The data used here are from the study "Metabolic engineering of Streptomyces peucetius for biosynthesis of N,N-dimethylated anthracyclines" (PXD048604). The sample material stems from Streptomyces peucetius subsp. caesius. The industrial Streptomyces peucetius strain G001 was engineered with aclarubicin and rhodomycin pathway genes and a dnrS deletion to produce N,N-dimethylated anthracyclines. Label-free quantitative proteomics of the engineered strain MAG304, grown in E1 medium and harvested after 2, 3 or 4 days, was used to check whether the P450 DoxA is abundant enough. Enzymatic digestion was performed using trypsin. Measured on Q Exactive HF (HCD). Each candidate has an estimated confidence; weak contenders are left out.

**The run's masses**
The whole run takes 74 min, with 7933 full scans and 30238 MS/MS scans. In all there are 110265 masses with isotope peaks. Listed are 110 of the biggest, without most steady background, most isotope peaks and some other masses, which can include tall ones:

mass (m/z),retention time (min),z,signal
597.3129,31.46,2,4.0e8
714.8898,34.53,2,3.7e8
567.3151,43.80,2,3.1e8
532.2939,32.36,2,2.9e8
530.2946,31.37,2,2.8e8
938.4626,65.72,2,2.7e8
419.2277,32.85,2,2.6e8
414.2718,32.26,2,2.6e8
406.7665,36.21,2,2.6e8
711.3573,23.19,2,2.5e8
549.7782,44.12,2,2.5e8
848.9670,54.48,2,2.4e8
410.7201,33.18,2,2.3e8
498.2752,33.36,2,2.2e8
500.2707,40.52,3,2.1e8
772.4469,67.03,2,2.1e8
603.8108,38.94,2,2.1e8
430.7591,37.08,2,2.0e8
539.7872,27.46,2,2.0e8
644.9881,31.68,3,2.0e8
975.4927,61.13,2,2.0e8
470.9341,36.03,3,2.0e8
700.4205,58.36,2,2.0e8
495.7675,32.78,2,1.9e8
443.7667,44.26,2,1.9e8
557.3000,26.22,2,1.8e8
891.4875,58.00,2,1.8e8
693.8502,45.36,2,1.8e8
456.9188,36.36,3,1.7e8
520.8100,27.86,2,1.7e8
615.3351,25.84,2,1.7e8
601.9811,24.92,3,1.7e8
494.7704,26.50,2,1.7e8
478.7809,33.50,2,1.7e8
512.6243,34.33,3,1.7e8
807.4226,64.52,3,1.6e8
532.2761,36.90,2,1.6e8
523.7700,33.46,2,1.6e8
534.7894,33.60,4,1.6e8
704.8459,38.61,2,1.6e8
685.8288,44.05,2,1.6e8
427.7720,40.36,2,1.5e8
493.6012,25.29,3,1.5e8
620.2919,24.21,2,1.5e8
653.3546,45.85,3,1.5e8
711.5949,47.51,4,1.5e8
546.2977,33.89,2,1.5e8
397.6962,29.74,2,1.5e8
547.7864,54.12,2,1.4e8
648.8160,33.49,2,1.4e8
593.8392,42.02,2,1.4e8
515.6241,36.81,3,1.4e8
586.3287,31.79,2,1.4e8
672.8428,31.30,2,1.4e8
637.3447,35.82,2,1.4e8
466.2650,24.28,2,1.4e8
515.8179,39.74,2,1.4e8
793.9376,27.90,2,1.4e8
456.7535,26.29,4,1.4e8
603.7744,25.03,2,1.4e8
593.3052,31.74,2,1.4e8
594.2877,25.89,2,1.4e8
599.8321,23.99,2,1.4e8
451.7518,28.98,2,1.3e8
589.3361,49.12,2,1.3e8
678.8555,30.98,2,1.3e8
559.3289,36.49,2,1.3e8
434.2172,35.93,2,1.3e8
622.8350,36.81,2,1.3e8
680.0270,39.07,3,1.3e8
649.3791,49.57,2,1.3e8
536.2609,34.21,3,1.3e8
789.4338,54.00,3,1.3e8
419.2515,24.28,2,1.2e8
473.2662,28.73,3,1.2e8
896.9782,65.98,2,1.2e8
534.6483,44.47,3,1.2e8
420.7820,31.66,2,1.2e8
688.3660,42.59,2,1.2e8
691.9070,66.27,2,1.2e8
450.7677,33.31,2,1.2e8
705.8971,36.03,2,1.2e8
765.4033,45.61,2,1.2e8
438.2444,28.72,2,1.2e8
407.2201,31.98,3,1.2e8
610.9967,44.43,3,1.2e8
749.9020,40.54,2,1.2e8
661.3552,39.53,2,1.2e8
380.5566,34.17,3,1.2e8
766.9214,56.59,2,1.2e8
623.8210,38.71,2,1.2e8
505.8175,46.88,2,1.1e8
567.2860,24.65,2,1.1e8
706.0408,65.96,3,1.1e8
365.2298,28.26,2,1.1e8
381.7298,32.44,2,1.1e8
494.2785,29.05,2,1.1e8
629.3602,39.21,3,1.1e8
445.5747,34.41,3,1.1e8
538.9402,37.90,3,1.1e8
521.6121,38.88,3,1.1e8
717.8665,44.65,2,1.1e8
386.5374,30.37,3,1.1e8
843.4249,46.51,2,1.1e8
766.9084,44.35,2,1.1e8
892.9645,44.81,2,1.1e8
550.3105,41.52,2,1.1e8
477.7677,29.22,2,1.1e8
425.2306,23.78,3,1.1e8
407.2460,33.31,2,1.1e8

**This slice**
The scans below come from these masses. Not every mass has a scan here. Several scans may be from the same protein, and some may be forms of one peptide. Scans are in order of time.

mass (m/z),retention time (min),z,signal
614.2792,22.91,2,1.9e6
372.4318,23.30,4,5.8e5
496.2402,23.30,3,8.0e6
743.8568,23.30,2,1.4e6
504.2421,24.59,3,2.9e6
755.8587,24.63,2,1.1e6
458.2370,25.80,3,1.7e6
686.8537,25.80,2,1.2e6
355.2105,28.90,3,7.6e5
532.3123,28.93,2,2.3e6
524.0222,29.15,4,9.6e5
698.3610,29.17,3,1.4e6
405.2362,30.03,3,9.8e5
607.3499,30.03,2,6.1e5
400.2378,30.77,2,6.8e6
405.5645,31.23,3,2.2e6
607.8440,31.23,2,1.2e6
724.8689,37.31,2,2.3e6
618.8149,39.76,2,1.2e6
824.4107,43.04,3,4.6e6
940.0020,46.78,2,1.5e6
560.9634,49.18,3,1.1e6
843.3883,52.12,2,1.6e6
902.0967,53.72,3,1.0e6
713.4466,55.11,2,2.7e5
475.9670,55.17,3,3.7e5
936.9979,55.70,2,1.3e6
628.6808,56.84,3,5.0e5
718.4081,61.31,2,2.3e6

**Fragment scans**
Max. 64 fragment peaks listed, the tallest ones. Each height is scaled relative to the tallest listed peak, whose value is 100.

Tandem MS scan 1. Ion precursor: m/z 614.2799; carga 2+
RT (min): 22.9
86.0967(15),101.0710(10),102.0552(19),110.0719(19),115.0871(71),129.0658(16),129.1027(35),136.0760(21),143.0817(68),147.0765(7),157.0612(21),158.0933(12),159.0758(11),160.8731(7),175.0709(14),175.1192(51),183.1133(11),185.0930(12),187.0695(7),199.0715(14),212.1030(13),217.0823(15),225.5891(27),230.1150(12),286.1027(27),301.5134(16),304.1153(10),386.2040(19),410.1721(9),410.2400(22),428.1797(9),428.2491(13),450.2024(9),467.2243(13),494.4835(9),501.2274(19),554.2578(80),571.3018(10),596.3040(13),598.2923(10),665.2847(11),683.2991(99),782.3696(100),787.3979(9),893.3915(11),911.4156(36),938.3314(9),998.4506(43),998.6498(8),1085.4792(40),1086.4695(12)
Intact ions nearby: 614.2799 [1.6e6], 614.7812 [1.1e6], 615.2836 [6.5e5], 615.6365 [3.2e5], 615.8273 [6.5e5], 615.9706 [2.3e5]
Assignment: AASSEVESYER
Estimated confidence: confident
Other possibilities: none
From: histidine kinase (OGH68_26225, A0ABY6IC99)
Peak assignments: 782.37 [y6], 683.30 [y5], 554.26 [y4], 115.09 [a2], 143.08 [b2], 175.12 [y1], 998.45 [y8], 1085.48 [y9], 911.42 [y7], 286.10 [internal SSE-H2O], 136.08 [imm(Y)], 157.06 [internal SS-H2O], 102.06 [imm(E)], 217.08 [internal SE], 175.07 [internal SS], 199.07 [internal SE-H2O], 212.10 [b3-H2O], 467.22 [y3], 158.09 [y1-NH3], 230.12 [b3], 665.28 [y5-H2O], 159.08 [internal AS], 893.39 [y7-H2O], 304.12 [internal SSE], 450.20 [y3-NH3], 428.18 [b5-H2O], 147.08 [internal SS-CO]

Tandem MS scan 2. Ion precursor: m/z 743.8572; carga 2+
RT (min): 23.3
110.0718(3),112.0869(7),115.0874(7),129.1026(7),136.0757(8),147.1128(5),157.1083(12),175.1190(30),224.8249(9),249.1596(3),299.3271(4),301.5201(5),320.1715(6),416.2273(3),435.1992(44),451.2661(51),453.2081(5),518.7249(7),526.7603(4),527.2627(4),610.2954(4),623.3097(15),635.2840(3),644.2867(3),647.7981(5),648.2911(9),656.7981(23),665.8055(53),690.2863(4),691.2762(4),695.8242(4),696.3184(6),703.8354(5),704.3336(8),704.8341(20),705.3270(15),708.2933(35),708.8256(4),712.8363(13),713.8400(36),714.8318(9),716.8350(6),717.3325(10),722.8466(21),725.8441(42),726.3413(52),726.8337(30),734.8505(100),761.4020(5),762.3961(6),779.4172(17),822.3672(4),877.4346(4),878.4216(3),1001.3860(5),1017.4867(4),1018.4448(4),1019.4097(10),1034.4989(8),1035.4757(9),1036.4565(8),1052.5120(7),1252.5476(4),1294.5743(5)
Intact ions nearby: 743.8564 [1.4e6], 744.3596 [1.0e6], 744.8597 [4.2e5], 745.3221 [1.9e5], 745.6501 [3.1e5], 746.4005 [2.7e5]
Assignment: RYDTGDRGDYLR
Estimated confidence: confident
Other possibilities: none
Peak assignments: 734.85 [precursor-H2O(2+)], 665.81 [y11(2+)], 451.27 [y3], 435.20 [b3], 708.29 [b6], 175.12 [y1], 656.80 [b11(2+)], 779.42 [y6], 623.31 [y5], 157.11 [y1-H2O], 1019.41 [b9-NH3], 1035.48 [y9-NH3], 648.29 [b11-NH3(2+)], 1034.50 [y9-H2O], 136.08 [imm(Y)], 1052.51 [y9], 112.09 [imm(R-NH3)], 518.72 [b9(2+)], 320.17 [b2], 762.40 [y6-NH3], 647.80 [b11-H2O(2+)], 761.40 [y6-H2O], 1294.57 [b11-H2O], 690.29 [b6-H2O], 527.26 [y9(2+) 13C], 526.76 [y9(2+)]

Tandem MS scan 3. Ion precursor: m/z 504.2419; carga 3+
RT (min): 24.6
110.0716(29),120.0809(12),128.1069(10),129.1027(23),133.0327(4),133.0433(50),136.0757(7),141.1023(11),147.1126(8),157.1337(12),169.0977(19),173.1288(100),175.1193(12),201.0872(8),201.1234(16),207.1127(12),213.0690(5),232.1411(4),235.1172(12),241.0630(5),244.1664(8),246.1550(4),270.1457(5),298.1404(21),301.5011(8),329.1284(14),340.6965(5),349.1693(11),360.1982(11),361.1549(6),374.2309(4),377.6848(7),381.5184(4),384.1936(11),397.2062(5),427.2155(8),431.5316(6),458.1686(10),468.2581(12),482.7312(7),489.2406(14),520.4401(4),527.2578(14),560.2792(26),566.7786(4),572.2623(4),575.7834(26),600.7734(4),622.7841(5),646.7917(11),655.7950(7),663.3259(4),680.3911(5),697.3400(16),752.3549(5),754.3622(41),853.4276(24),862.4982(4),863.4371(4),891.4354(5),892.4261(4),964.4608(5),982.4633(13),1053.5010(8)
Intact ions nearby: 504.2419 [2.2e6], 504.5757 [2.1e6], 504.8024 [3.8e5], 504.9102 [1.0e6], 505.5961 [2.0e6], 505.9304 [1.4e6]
Assignment: SIC(cam)PAEVGHAEQGR
Estimated confidence: confident
Other possibilities: none
Peak assignments: 173.13 [a2], 133.04 [imm(C(cam))], 754.36 [y7], 110.07 [imm(H)], 560.28 [y5], 575.78 [y11(2+)], 853.43 [y8], 298.14 [internal PAE], 169.10 [internal PA], 201.12 [b2], 697.34 [y6], 527.26 [y10(2+)], 489.24 [y4], 329.13 [internal C(cam)PA], 982.46 [y9], 175.12 [y1], 360.20 [y3], 141.10 [internal PA-CO], 646.79 [y12-H2O(2+)], 349.17 [y6(2+)], 384.19 [y11(3+)], 458.17 [internal C(cam)PAE], 427.22 [y8(2+)], 201.09 [internal AE], 1053.50 [y10], 482.73 [y9-H2O(2+)], 655.80 [y12(2+)], 377.68 [y7(2+)], 361.15 [b3], 964.46 [y9-H2O], 397.21 [internal PAEV], 566.78 [y11-H2O(2+)], 232.14 [y2]

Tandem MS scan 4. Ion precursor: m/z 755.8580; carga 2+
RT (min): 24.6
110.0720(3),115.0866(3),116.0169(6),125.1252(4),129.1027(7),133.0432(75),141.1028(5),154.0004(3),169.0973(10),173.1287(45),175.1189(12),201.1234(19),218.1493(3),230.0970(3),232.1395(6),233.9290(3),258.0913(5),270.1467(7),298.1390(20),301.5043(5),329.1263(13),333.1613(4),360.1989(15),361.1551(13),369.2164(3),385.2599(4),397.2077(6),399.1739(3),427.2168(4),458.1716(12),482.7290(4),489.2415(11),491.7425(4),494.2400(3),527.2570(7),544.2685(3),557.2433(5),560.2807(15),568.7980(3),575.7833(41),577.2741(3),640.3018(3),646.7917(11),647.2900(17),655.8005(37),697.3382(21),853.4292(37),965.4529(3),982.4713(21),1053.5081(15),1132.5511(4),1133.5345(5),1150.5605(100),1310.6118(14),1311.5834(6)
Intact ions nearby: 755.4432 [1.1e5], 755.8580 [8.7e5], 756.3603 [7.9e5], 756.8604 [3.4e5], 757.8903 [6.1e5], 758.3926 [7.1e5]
Same neutral mass as scan 3, at another charge and at about the same time. Shared peaks include scan 3's y6, y8, y8(2+), y9, y10, y10(2+), y11(2+) and y12(2+).
Assignment: SIC(cam)PAEVGHAEQGR
Estimated confidence: confident
Other possibilities: none
Peak assignments: 1150.56 [y11], 133.04 [imm(C(cam))], 173.13 [a2], 575.78 [y11(2+)], 655.80 [y12(2+)], 853.43 [y8], 697.34 [y6], 982.47 [y9], 298.14 [internal PAE], 201.12 [b2], 647.29 [y12-NH3(2+)], 360.20 [y3], 560.28 [y5], 1053.51 [y10], 329.13 [internal C(cam)PA], 361.16 [b3], 175.12 [y1], 458.17 [internal C(cam)PAE], 489.24 [y4], 646.79 [y12-H2O(2+)], 169.10 [internal PA], 527.26 [y10(2+)], 232.14 [y2], 397.21 [internal PAEV], 141.10 [internal PA-CO], 1133.53 [y11-NH3], 258.09 [internal C(cam)P], 491.74 [y9(2+)], 1132.55 [y11-H2O], 482.73 [y9-H2O(2+)], 333.16 [a3], 427.22 [y8(2+)], 230.10 [internal C(cam)P-CO], 110.07 [imm(H)], 965.45 [y9-NH3]

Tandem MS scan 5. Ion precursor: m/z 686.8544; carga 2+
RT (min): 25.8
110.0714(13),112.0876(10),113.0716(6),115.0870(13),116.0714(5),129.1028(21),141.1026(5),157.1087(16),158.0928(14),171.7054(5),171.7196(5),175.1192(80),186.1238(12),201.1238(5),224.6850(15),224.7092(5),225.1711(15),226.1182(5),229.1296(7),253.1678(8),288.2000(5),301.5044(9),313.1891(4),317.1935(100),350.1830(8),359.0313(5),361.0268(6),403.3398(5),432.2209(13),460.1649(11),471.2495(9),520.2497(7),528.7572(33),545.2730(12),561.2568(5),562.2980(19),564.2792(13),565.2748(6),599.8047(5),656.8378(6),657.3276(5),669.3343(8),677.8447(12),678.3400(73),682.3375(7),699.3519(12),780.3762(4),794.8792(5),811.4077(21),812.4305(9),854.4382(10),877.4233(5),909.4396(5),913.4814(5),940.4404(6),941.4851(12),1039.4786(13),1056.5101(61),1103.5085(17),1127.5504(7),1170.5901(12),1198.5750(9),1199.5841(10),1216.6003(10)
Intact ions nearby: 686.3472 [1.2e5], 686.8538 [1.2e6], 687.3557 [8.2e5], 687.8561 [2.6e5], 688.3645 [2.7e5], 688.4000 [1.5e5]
Assignment: RLYEHLEDAAR
Estimated confidence: confident
Other possibilities: none
Peak assignments: 317.19 [y3], 175.12 [y1], 678.34 [precursor-NH3(2+)], 1056.51 [b8], 528.76 [b8(2+)], 811.41 [y7], 562.30 [b4], 1103.51 [y9], 157.11 [y1-H2O], 158.09 [y1-NH3], 432.22 [y4], 1039.48 [b8-NH3], 110.07 [imm(H)], 564.28 [b9(2+)], 677.84 [precursor-H2O(2+)], 699.35 [b5], 1170.59 [a10], 941.49 [b7], 545.27 [b4-NH3], 1199.58 [y10-NH3], 112.09 [imm(R-NH3)], 1216.60 [y10], 1198.58 [b10], 471.25 [b7(2+)], 812.43 [b6], 350.18 [b5(2+)], 253.17 [b2-NH3], 520.25 [b8-NH3(2+)], 229.13 [y2-NH3], 682.34 [b5-NH3], 1127.55 [b9], 940.44 [y8], 657.33 [y6-NH3], 599.80 [b10(2+)], 561.26 [y5]

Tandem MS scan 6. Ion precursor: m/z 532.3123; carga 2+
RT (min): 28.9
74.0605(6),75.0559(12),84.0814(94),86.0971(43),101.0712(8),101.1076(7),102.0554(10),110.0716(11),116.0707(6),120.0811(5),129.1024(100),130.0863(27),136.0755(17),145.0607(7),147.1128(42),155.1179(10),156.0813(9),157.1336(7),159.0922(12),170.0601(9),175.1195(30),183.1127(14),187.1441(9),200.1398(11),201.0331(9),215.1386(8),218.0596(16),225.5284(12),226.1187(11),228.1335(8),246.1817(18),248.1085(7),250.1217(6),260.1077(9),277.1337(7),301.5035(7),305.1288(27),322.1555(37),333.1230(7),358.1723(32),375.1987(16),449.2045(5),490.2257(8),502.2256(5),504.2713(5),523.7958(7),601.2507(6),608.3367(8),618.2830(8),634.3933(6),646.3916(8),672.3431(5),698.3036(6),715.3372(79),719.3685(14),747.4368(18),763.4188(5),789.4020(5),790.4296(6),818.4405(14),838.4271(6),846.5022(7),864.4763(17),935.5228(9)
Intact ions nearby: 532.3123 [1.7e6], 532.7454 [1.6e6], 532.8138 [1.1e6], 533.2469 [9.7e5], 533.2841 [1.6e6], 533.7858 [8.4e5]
Assignment: KATEFAAVVK
Estimated confidence: confident
Other possibilities: none
Peak assignments: 129.10 [y1-H2O], 84.08 [imm(K-NH3)], 147.11 [y1], 130.09 [y1-NH3], 246.18 [y2], 864.48 [y8], 818.44 [b8], 719.37 [b7], 183.11 [b2-NH3], 200.14 [b2], 102.06 [imm(E)], 935.52 [y9], 101.11 [a1], 523.80 [precursor-NH3(2+)], 74.06 [imm(T)], 634.39 [y6], 120.08 [imm(F)]

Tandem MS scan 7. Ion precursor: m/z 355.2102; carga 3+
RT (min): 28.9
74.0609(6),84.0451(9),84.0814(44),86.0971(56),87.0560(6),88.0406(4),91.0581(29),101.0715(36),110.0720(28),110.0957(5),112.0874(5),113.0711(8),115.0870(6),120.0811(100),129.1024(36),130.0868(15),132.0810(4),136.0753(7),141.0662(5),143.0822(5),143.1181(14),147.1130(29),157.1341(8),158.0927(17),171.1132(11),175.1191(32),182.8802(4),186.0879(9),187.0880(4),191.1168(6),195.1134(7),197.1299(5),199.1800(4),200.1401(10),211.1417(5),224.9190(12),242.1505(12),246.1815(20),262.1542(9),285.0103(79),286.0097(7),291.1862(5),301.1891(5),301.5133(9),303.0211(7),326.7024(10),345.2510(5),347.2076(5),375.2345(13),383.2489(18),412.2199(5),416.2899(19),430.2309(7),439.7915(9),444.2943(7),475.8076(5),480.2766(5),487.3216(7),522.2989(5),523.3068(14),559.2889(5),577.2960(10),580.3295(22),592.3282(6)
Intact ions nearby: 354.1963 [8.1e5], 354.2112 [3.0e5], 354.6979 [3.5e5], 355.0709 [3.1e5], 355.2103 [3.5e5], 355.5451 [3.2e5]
Same neutral mass as scan 6, at another charge and at about the same time. The peaks in common include scan 6's b2, y1 and y2.
Assignment: KATEFAAVVK
Estimated confidence: confident
Other possibilities: none
Peak assignments: 120.08 [imm(F)], 84.08 [imm(K-NH3)], 129.10 [y1-H2O], 147.11 [y1], 246.18 [y2], 416.29 [y4], 130.09 [y1-NH3], 242.15 [internal AAV], 577.30 [b5], 200.14 [b2], 84.05 [imm(E-H2O)], 487.32 [y5], 430.23 [b4], 74.06 [y1(2+)], 345.25 [y3], 559.29 [b5-H2O], 301.19 [b3], 412.22 [b4-H2O]

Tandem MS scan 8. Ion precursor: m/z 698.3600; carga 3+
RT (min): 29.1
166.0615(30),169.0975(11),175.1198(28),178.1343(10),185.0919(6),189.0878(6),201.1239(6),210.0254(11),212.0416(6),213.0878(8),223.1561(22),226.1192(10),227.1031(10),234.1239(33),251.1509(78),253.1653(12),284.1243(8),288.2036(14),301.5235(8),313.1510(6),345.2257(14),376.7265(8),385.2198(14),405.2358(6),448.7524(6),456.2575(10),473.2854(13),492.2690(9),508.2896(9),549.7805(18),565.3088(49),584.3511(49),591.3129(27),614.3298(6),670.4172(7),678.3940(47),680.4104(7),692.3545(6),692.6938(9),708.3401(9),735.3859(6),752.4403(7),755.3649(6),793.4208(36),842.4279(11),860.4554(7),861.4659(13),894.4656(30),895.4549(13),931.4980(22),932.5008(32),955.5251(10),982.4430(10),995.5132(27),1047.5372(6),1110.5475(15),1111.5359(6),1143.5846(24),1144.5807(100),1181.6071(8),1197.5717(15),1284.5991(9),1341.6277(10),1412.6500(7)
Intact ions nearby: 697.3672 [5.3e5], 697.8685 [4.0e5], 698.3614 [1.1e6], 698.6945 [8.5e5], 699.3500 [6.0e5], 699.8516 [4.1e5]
Assignment: LRDAKPAGSSDTTDLGYAVR
Estimated confidence: confident
Other possibilities: none
From: TldD/PmbA family protein (OGH68_07895, A0ABY6I3C1)
Peak assignments: 584.35 [b5], 565.31 [y5], 678.39 [y6], 793.42 [y7], 894.47 [y8], 175.12 [y1], 995.51 [y9], 549.78 [b11(2+)], 1110.55 [y10], 1197.57 [y11], 345.23 [y3], 385.22 [b3], 253.17 [b2-NH3], 169.10 [internal PA], 456.26 [b4], 1341.63 [y13], 226.12 [internal PAG], 708.34 [b14(2+)], 1284.60 [y12], 508.29 [y4], 692.69 [precursor-NH3(3+)], 492.27 [b10(2+)], 1181.61 [b12-H2O], 376.73 [b7(2+)], 752.44 [b7], 1412.65 [y14], 313.15 [internal PAGS], 692.35 [precursor-H2O(3+)], 448.75 [b9(2+)], 755.36 [y15(2+)], 405.24 [b8(2+)]

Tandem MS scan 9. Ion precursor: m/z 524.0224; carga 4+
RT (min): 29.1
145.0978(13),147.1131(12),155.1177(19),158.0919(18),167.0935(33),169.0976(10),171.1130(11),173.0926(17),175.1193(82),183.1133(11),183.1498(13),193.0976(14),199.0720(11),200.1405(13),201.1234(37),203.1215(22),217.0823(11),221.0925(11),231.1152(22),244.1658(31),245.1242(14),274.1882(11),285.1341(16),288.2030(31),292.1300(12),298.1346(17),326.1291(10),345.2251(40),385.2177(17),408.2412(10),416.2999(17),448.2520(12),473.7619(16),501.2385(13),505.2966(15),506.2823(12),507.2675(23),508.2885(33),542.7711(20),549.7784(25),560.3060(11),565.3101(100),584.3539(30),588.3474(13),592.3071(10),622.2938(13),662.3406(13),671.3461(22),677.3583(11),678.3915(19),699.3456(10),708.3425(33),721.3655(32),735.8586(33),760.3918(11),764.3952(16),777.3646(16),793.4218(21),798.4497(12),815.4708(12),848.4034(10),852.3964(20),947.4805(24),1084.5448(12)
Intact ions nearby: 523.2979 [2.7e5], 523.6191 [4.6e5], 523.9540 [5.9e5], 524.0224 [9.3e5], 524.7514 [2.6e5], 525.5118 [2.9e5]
The same neutral mass as scan 8, at another charge and at about the same time. The peaks in common include that scan's b11(2+), b14(2+), y1, y3, y4, y5, y6 and y7.
Assignment: LRDAKPAGSSDTTDLGYAVR
Estimated confidence: confident
Other possibilities: none
From: TldD/PmbA family protein (OGH68_07895, A0ABY6I3C1)
Peak assignments: 565.31 [y5], 175.12 [y1], 345.23 [y3], 708.34 [b14(2+)], 508.29 [y4], 584.35 [b5], 549.78 [b11(2+)], 793.42 [y7], 678.39 [y6], 158.09 [y1-NH3], 385.22 [b3], 292.13 [internal GYA], 274.19 [y2]

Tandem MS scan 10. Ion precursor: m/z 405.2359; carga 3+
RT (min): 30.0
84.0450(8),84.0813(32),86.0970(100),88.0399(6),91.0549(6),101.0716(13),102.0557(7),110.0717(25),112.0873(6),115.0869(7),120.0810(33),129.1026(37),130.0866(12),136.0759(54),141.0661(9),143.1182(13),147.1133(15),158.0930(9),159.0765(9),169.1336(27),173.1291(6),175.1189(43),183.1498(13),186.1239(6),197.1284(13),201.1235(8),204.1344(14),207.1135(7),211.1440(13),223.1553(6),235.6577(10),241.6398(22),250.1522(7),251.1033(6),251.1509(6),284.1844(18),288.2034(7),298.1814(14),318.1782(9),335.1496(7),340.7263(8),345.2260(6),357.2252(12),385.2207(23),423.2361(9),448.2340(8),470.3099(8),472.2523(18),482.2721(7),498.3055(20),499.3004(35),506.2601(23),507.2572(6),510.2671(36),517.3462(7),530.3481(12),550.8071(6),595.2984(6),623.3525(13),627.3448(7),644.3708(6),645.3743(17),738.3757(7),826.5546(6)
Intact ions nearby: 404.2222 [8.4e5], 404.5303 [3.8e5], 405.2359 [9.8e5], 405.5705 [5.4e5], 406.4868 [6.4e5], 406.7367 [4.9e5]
Assignment: LDRIPLTSNGK
Estimated confidence: confident
Other possibilities: none
Peak assignments: 86.10 [imm(L/I)], 129.10 [y1-H2O], 84.08 [imm(K-NH3)], 506.26 [y5], 385.22 [b3], 498.31 [b4], 147.11 [y1], 298.18 [b5(2+)], 204.13 [y2], 130.09 [y1-NH3], 357.23 [a3], 318.18 [y3], 201.12 [a2], 470.31 [a4], 482.27 [internal DRIP], 550.81 [y10(2+)], 112.09 [imm(R-NH3)], 88.04 [imm(D)], 186.12 [y2-H2O]

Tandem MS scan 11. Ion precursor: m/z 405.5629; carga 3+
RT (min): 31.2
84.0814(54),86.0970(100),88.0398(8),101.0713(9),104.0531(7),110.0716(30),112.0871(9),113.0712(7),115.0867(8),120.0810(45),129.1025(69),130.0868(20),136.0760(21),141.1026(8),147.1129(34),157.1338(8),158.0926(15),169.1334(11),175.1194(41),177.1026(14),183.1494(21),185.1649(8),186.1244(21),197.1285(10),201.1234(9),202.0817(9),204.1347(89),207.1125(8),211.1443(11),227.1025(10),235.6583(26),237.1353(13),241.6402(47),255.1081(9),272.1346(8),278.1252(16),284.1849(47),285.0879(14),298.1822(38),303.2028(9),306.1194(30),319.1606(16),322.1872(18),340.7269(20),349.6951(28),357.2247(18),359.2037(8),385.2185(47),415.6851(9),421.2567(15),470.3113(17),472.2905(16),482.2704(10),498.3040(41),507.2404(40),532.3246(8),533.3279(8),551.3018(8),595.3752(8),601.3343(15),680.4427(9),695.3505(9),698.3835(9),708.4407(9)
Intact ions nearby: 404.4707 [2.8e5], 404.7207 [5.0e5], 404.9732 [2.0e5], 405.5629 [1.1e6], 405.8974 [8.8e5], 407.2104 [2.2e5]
Relative to scan 10, the neutral mass is about 0.98 Da heavier. Recurring here: scan 10's b3, b4, b5(2+), y1 and y2. Shifted by that mass, divided by the ion's charge: scan 10's y3 to 319.16, y5 to 507.24, y10(2+) to 551.30.
Assignment: LDRIPLTSN(deam)GK
Estimated confidence: confident
Other possibilities: none
Peak assignments: 86.10 [imm(L/I)], 204.13 [y2], 129.10 [y1-H2O], 84.08 [imm(K-NH3)], 385.22 [b3], 498.30 [b4], 507.24 [y5], 298.18 [b5(2+)], 147.11 [y1], 186.12 [y2-H2O], 130.09 [y1-NH3], 357.22 [a3], 470.31 [a4], 319.16 [y3], 482.27 [internal DRIP], 708.44 [b6], 112.09 [imm(R-NH3)], 680.44 [a6], 201.12 [a2], 88.04 [imm(D)], 551.30 [y10(2+)]

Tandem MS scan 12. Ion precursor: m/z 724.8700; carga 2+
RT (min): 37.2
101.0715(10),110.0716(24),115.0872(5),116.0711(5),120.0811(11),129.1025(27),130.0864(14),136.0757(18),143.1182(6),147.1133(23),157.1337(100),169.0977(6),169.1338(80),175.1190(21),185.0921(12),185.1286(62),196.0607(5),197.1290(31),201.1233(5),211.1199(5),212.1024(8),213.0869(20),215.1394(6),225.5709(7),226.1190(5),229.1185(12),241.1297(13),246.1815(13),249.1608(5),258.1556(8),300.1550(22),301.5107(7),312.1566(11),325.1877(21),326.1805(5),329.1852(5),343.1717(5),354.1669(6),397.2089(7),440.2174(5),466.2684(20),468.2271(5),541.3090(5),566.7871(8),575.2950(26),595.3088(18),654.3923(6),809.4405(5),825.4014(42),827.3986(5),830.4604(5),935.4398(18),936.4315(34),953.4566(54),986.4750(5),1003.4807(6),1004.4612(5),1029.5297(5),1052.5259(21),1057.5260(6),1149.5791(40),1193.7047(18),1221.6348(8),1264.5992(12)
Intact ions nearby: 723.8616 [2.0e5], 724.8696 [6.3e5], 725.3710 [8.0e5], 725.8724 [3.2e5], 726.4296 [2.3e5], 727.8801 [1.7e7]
Assignment: ALDPVQTEEGYVK
Estimated confidence: confident
Other possibilities: none
From: histidine kinase (OGH68_26225, A0ABY6IC99)
Peak assignments: 157.13 [a2], 169.13 [internal PV-CO], 185.13 [b2], 953.46 [y8], 825.40 [y7], 1149.58 [y10], 936.43 [y8-NH3], 197.13 [internal PV], 129.10 [y1-H2O], 575.30 [y10(2+)], 147.11 [y1], 300.16 [b3], 325.19 [internal PVQ], 1052.53 [y9], 466.27 [y4], 213.09 [internal DP], 935.44 [y8-H2O], 595.31 [y5], 136.08 [imm(Y)], 130.09 [y1-NH3], 246.18 [y2], 185.09 [internal DP-CO], 1264.60 [y11], 229.12 [internal LD], 312.16 [internal DPV], 101.07 [imm(Q)], 397.21 [b4], 354.17 [y6-NH3(2+)], 440.22 [internal DPVQ], 468.23 [y8-H2O(2+)], 201.12 [internal LD-CO]

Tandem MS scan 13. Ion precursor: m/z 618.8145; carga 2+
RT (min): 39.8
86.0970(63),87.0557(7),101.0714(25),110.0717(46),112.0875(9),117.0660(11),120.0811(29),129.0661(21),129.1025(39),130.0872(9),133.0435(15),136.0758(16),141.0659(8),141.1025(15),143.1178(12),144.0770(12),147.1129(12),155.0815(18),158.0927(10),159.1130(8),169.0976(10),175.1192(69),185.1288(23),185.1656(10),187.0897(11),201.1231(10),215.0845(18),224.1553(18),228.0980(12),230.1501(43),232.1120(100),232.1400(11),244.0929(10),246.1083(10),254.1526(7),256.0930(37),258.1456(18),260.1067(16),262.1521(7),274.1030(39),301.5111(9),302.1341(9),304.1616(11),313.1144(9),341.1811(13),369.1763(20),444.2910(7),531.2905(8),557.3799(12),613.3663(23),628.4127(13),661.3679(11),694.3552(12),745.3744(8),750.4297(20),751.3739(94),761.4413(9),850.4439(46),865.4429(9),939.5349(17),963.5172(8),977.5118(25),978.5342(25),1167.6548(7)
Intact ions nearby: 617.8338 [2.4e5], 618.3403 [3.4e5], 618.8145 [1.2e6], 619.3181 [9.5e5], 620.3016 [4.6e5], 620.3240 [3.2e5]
Assignment: DGTLVGYQLDR
Estimated confidence: confident
Other possibilities: none
From: TldD/PmbA family protein (OGH68_07895, A0ABY6I3C1)
Peak assignments: 751.37 [y6], 175.12 [y1], 86.10 [imm(L/I)], 850.44 [y7], 274.10 [b3], 256.09 [b3-H2O], 101.07 [imm(Q)], 369.18 [b4-H2O], 136.08 [imm(Y)], 694.36 [y5], 158.09 [y1-NH3], 246.11 [a3], 112.09 [imm(R-NH3)], 963.52 [y8], 531.29 [y4]

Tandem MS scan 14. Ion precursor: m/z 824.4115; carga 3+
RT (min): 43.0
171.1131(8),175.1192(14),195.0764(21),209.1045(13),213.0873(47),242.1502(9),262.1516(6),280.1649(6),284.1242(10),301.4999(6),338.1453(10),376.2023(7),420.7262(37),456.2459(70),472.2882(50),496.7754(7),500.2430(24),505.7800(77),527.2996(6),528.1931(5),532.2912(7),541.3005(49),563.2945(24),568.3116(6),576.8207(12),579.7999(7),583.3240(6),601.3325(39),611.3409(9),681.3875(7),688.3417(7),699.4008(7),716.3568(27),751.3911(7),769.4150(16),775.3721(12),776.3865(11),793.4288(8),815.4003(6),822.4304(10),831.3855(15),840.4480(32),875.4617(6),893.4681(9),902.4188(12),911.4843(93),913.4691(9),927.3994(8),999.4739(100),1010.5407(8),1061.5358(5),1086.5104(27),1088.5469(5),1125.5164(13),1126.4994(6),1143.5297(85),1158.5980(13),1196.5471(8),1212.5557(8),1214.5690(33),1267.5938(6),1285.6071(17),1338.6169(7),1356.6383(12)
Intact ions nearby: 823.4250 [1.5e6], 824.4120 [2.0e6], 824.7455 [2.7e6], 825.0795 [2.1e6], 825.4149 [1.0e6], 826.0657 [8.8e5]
Assignment: unidentified

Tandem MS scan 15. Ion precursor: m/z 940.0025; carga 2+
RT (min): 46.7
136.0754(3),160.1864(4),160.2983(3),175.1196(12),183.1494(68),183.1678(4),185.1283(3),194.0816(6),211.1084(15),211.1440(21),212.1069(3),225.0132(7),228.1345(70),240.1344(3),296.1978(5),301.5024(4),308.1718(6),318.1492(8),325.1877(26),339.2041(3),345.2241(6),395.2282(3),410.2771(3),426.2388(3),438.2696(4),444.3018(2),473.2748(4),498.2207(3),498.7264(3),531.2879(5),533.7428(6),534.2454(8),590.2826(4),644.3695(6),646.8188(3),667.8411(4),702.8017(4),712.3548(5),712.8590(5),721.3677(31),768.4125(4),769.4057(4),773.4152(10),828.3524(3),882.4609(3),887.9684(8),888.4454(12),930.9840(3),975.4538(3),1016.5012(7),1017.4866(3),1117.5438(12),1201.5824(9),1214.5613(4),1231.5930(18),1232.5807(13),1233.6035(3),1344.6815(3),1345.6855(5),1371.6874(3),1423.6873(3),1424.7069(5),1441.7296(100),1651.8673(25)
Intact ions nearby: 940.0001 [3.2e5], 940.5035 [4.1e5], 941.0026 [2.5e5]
Assignment: VQPIPINTQDEIGEVAR
Estimated confidence: confident
Other possibilities: none
From: histidine kinase (OGH68_26225, A0ABY6IC99)
Peak assignments: 1441.73 [y13], 228.13 [b2], 183.15 [internal PI-CO], 721.37 [y13(2+)], 325.19 [b3], 1651.87 [y15], 211.14 [internal PI], 1231.59 [y11], 211.11 [b2-NH3], 1117.54 [y10], 888.45 [y8], 175.12 [y1], 773.42 [y7], 1016.50 [y9], 345.22 [y3], 644.37 [y6], 531.29 [y5], 712.86 [y13-NH3(2+)], 1345.69 [y12 13C], 712.35 [y13-H2O(2+)], 1424.71 [y13-NH3], 438.27 [b4], 1214.56 [y11-NH3], 769.41 [y14-NH3(2+)], 1344.68 [y12], 410.28 [a4], 339.20 [internal QPI]

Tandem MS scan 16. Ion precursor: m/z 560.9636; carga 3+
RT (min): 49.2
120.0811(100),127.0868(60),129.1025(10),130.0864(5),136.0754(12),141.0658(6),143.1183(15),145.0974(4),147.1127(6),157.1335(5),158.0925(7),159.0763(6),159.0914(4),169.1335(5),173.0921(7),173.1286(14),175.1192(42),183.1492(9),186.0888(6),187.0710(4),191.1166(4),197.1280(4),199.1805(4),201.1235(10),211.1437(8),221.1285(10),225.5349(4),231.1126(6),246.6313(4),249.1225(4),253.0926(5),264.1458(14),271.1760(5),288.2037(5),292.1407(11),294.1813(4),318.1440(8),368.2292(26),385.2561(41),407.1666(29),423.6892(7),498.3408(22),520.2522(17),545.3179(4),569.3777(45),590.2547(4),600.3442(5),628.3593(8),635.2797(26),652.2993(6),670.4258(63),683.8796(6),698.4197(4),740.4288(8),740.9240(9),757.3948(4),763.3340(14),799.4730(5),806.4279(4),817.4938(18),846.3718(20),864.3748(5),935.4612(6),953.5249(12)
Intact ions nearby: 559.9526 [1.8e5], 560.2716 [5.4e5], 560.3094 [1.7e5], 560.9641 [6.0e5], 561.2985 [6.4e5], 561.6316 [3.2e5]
Assignment: (cam)-PHDIDQTFTALPLR
Estimated confidence: likely
Other possibilities: PH(cam)DIDQTFTALPLR (unlikely)
Too few site-determining ions to place the modification firmly.
From: TldD/PmbA family protein (OGH68_07895, A0ABY6I3C1), if the peptide is right
Peak assignments for the first candidate: 120.08 [imm(F)], 670.43 [y6], 127.09 [a1], 569.38 [y5], 175.12 [y1], 385.26 [y3], 407.17 [b3], 368.23 [y3-NH3], 635.28 [b5], 498.34 [y4], 846.37 [b7-H2O], 817.49 [y7], 520.25 [b4], 264.15 [a2], 763.33 [b6], 292.14 [b2], 221.13 [internal TF-CO], 183.15 [internal LP-CO], 318.14 [b5(2+)], 211.14 [internal LP], 158.09 [y1-NH3], 173.09 [internal TA], 423.69 [b7-H2O(2+)], 231.11 [internal TF-H2O], 253.09 [internal HD], 288.20 [y2], 271.18 [y2-NH3], 145.10 [internal TA-CO], 249.12 [internal TF]

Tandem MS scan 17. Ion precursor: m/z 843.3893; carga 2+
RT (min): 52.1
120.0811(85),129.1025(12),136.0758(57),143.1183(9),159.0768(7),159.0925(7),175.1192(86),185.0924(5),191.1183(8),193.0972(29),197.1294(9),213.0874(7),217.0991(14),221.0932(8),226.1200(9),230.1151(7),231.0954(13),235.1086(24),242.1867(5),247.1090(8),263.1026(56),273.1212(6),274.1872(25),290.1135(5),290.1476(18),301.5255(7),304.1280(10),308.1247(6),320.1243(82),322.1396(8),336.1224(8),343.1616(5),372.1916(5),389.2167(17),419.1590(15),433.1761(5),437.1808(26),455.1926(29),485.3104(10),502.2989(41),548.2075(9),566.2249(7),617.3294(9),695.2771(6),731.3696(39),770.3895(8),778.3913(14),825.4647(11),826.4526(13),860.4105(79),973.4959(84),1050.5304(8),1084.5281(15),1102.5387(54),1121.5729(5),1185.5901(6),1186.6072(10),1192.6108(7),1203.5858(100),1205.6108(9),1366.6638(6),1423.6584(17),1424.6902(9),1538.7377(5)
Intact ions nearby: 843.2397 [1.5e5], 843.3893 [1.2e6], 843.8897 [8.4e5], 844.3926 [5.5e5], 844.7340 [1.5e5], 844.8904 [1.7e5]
Assignment: FDGYTEIENDLVDR
Estimated confidence: confident
Other possibilities: none
From: histidine kinase (OGH68_26225, A0ABY6IC99)
Peak assignments: 1203.59 [y10], 175.12 [y1], 120.08 [imm(F)], 973.50 [y8], 320.12 [b3], 860.41 [y7], 136.08 [imm(Y)], 263.10 [b2], 1102.54 [y9], 502.30 [y4], 731.37 [y6], 193.10 [internal GY-CO], 235.11 [a2], 290.15 [y2], 389.22 [y3], 1084.53 [y9-H2O], 304.13 [internal GYT-H2O], 617.33 [y5], 322.14 [internal GYT], 336.12 [internal DGY], 221.09 [internal GY], 566.22 [b5-H2O], 273.12 [y2-NH3], 372.19 [y3-NH3], 343.16 [internal NDL]

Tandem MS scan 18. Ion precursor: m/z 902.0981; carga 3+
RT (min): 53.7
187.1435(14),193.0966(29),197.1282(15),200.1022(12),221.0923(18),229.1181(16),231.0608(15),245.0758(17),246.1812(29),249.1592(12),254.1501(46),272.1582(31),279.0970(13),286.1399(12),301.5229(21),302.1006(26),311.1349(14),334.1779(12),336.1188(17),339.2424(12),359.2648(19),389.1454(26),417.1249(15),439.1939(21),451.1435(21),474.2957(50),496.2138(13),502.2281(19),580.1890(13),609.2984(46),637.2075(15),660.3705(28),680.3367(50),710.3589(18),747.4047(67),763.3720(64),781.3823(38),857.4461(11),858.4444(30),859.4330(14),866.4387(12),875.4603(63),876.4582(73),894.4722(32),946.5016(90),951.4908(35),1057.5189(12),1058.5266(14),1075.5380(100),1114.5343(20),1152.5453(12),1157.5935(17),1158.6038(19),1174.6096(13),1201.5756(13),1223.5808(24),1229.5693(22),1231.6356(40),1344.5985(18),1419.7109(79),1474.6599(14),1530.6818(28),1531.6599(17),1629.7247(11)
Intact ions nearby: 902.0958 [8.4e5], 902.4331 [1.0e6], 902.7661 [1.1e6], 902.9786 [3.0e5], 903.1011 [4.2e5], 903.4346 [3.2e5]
Assignment: TAEHGLATIGYDDEGVEAQSWDLVK
Estimated confidence: confident
Other possibilities: none
From: TldD/PmbA family protein (OGH68_07895, A0ABY6I3C1)
Peak assignments: 1075.54 [y9], 946.50 [y8], 876.46 [b9-H2O], 747.40 [y6], 763.37 [b8-H2O], 875.46 [y7], 474.30 [y4], 680.34 [b7], 609.30 [b6], 254.15 [internal TIG-H2O], 1231.64 [y11], 781.38 [b8], 951.49 [b10], 894.47 [b9], 272.16 [internal TIG], 858.44 [y7-NH3], 246.18 [y2], 193.10 [internal GY-CO], 1530.68 [b15], 660.37 [y5], 389.15 [internal SWD], 302.10 [internal DEG], 1229.57 [b12], 451.14 [internal GYDD], 439.19 [b4], 359.26 [y3], 1158.60 [y10-NH3 13C], 502.23 [internal SWDL], 221.09 [internal GY], 1344.60 [b13], 1157.59 [y10-NH3], 336.12 [internal GYD], 245.08 [internal DE], 229.12 [internal VE], 417.12 [internal DDEG], 231.06 [internal DD], 1058.53 [y9-NH3], 496.21 [b5], 1174.61 [y10], 1201.58 [a12], 279.10 [internal YD], 334.18 [internal IGY], 200.10 [internal AQ], 286.14 [internal EGV], 1057.52 [y9-H2O], 857.45 [y7-H2O], 1629.72 [b16]

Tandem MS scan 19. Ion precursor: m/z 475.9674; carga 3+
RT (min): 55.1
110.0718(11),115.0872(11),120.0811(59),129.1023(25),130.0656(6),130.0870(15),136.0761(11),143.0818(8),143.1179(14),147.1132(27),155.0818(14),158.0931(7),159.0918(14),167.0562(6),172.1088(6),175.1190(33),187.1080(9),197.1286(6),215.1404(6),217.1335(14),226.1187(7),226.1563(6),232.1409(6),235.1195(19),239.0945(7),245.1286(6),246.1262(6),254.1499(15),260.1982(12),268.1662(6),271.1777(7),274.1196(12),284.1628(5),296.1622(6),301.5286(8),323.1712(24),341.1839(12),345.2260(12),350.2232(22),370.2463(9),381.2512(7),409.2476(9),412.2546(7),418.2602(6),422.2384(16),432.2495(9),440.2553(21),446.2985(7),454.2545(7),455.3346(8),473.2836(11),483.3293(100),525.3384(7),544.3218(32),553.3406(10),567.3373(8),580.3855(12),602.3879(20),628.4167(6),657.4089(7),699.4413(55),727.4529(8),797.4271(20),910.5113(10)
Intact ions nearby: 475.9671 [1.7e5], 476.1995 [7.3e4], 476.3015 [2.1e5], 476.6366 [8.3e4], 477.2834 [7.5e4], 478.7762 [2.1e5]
Assignment: KAIGLPFPGVSVIK
Estimated confidence: confident
Other possibilities: none
Peak assignments: 483.33 [b5], 120.08 [imm(F)], 699.44 [y7], 147.11 [y1], 129.10 [y1-H2O], 350.22 [y7(2+)], 602.39 [y6], 130.09 [y1-NH3], 254.15 [internal PGV], 260.20 [y2], 580.39 [b6], 341.18 [internal PGVS], 370.25 [b4], 727.45 [b7], 455.33 [a5], 446.30 [y4], 381.25 [internal IGLP], 268.17 [internal GLP], 215.14 [y4-NH3(2+)]

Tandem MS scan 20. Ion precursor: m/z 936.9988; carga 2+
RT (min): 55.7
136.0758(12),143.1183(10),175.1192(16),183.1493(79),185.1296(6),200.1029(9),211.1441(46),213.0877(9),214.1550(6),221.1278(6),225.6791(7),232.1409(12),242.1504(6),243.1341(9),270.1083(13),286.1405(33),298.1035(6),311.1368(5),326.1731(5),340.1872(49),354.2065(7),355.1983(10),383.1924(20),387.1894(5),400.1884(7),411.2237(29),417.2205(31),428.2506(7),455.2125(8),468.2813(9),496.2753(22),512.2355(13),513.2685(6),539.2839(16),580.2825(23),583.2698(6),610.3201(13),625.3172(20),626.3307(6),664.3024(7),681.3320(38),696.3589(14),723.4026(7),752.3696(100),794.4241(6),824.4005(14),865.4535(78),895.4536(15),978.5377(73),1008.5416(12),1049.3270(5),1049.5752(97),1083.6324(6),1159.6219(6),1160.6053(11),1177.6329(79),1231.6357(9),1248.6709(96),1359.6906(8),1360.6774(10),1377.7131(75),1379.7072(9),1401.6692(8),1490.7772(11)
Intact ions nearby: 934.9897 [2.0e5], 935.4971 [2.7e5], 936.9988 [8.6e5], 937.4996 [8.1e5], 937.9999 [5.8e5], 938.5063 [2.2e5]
Assignment: LGDPIEAQALLATYGQGR
Estimated confidence: possible
Other possibilities: LGDPIEAQALIATYGQGR (possible)
The I/L forms fit the peaks equally well.
Peak assignments for the first candidate: 752.37 [y7], 1049.58 [y10], 1248.67 [y12], 183.15 [internal PI-CO], 1177.63 [y11], 865.45 [y8], 1377.71 [y13], 978.54 [y9], 340.19 [internal PIE], 211.14 [internal PI], 681.33 [y6], 286.14 [b3], 417.22 [y4], 411.22 [internal PIEA], 580.28 [y5], 496.28 [b5], 625.32 [b6], 383.19 [b4], 175.12 [y1], 539.28 [internal PIEAQ], 895.45 [b9], 696.36 [b7], 270.11 [internal GDP], 610.32 [internal PIEAQA], 1008.54 [b10], 232.14 [y2], 136.08 [imm(Y)], 1160.61 [y11-NH3], 1360.68 [y13-NH3], 355.20 [a4], 143.12 [a2], 243.13 [internal IE], 468.28 [a5], 213.09 [internal DP], 1231.64 [y12-NH3], 200.10 [internal AQ], 1359.69 [y13-H2O], 455.21 [internal DPIE], 664.30 [y6-NH3], 1159.62 [y11-H2O], 794.42 [y15(2+)], 185.13 [internal AL], 326.17 [internal DPI]

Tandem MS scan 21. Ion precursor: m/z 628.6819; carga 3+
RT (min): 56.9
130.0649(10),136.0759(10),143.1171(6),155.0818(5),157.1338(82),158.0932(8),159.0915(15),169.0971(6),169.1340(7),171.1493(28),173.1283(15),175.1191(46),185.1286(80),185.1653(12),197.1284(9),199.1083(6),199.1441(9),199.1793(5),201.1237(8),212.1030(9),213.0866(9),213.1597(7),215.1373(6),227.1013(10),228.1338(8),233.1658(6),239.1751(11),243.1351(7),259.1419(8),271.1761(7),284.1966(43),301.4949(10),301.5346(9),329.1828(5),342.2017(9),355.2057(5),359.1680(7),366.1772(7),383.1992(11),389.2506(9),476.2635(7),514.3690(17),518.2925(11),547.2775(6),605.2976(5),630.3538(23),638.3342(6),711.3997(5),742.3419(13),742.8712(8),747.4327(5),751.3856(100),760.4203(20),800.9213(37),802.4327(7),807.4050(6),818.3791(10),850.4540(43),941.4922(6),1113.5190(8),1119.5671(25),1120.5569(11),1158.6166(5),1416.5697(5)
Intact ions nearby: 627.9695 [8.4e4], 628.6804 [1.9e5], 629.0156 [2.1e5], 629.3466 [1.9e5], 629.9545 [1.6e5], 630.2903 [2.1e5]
Assignment: no peptide assigned

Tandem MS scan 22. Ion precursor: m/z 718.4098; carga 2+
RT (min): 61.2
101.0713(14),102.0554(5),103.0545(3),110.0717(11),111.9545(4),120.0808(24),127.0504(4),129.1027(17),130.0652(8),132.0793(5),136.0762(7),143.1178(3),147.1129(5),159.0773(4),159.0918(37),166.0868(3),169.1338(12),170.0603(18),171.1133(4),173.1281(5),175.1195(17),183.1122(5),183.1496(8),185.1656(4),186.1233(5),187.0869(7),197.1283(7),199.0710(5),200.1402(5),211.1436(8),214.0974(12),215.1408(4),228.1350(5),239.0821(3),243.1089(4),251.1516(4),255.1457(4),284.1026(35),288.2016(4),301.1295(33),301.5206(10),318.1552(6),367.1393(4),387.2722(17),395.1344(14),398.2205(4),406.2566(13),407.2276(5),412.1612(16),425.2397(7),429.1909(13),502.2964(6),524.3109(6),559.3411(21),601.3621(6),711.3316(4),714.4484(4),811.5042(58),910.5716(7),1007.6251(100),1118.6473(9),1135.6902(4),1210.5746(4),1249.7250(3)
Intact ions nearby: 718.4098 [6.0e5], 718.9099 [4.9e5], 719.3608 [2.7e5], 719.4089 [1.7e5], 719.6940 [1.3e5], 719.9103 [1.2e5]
Assignment: WNQPVPLVDVLR
Estimated confidence: confident
Other possibilities: none
From: histidine kinase (OGH68_26225, A0ABY6IC99)
Peak assignments: 1007.63 [y9], 811.50 [y7], 159.09 [imm(W)], 284.10 [b2-NH3], 301.13 [b2], 559.34 [y10-H2O(2+)], 387.27 [y3], 175.12 [y1], 412.16 [b3-NH3], 101.07 [imm(Q)], 429.19 [b3], 406.26 [y7(2+)], 169.13 [internal PV-CO], 1118.65 [y10-NH3], 211.14 [internal PL], 183.15 [internal PL-CO], 197.13 [internal PV], 910.57 [y8], 425.24 [internal PLVD], 502.30 [y4], 524.31 [internal PLVDV], 601.36 [y5], 243.11 [internal NQ], 1135.69 [y10], 288.20 [y2], 714.45 [y6], 1249.73 [y11]

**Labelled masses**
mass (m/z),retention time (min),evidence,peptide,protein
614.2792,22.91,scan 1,AASSEVESYER,histidine kinase (A0ABY6IC99)
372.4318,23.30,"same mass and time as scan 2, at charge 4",RYDTGDRGDYLR,-
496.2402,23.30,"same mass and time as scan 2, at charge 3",RYDTGDRGDYLR,-
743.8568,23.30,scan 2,RYDTGDRGDYLR,-
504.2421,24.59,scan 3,SIC(cam)PAEVGHAEQGR,-
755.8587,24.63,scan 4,SIC(cam)PAEVGHAEQGR,-
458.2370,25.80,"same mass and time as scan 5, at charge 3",RLYEHLEDAAR,-
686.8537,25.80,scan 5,RLYEHLEDAAR,-
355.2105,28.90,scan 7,KATEFAAVVK,-
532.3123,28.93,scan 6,KATEFAAVVK,-
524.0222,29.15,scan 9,LRDAKPAGSSDTTDLGYAVR,TldD/PmbA family protein (A0ABY6I3C1)
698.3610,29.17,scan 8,LRDAKPAGSSDTTDLGYAVR,TldD/PmbA family protein (A0ABY6I3C1)
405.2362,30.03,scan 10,LDRIPLTSNGK,-
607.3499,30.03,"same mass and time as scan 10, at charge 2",LDRIPLTSNGK,-
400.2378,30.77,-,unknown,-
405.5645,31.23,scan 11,LDRIPLTSN(deam)GK,-
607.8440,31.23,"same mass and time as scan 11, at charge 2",LDRIPLTSN(deam)GK,-
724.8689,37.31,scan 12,ALDPVQTEEGYVK,histidine kinase (A0ABY6IC99)
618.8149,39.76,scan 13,DGTLVGYQLDR,TldD/PmbA family protein (A0ABY6I3C1)
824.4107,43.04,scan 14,unknown,-
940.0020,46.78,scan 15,VQPIPINTQDEIGEVAR,histidine kinase (A0ABY6IC99)
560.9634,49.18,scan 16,(cam)-PHDIDQTFTALPLR (uncertain),"TldD/PmbA family protein (A0ABY6I3C1), if the peptide is right"
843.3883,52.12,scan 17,FDGYTEIENDLVDR,histidine kinase (A0ABY6IC99)
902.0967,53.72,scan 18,TAEHGLATIGYDDEGVEAQSWDLVK,TldD/PmbA family protein (A0ABY6I3C1)
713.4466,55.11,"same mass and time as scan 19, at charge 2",KAIGLPFPGVSVIK,-
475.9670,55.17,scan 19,KAIGLPFPGVSVIK,-
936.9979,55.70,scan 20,LGDPIEAQALLATYGQGR (I or L uncertain),-
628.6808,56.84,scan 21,unknown,-
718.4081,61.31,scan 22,WNQPVPLVDVLR,histidine kinase (A0ABY6IC99)

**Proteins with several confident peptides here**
- Scans 1, 12, 15, 17 and 22: 5 peptides of histidine kinase (OGH68_26225, A0ABY6IC99). These scans cover residues 192-204, 359-372, 451-467 and 557-579 of its 1093 residues.
- Scans 8, 9, 13 and 18: 3 peptides of TldD/PmbA family protein (OGH68_07895, A0ABY6I3C1). These scans cover residues 47-66 and 316-351 of its 507 residues. Scan 16 may belong here too.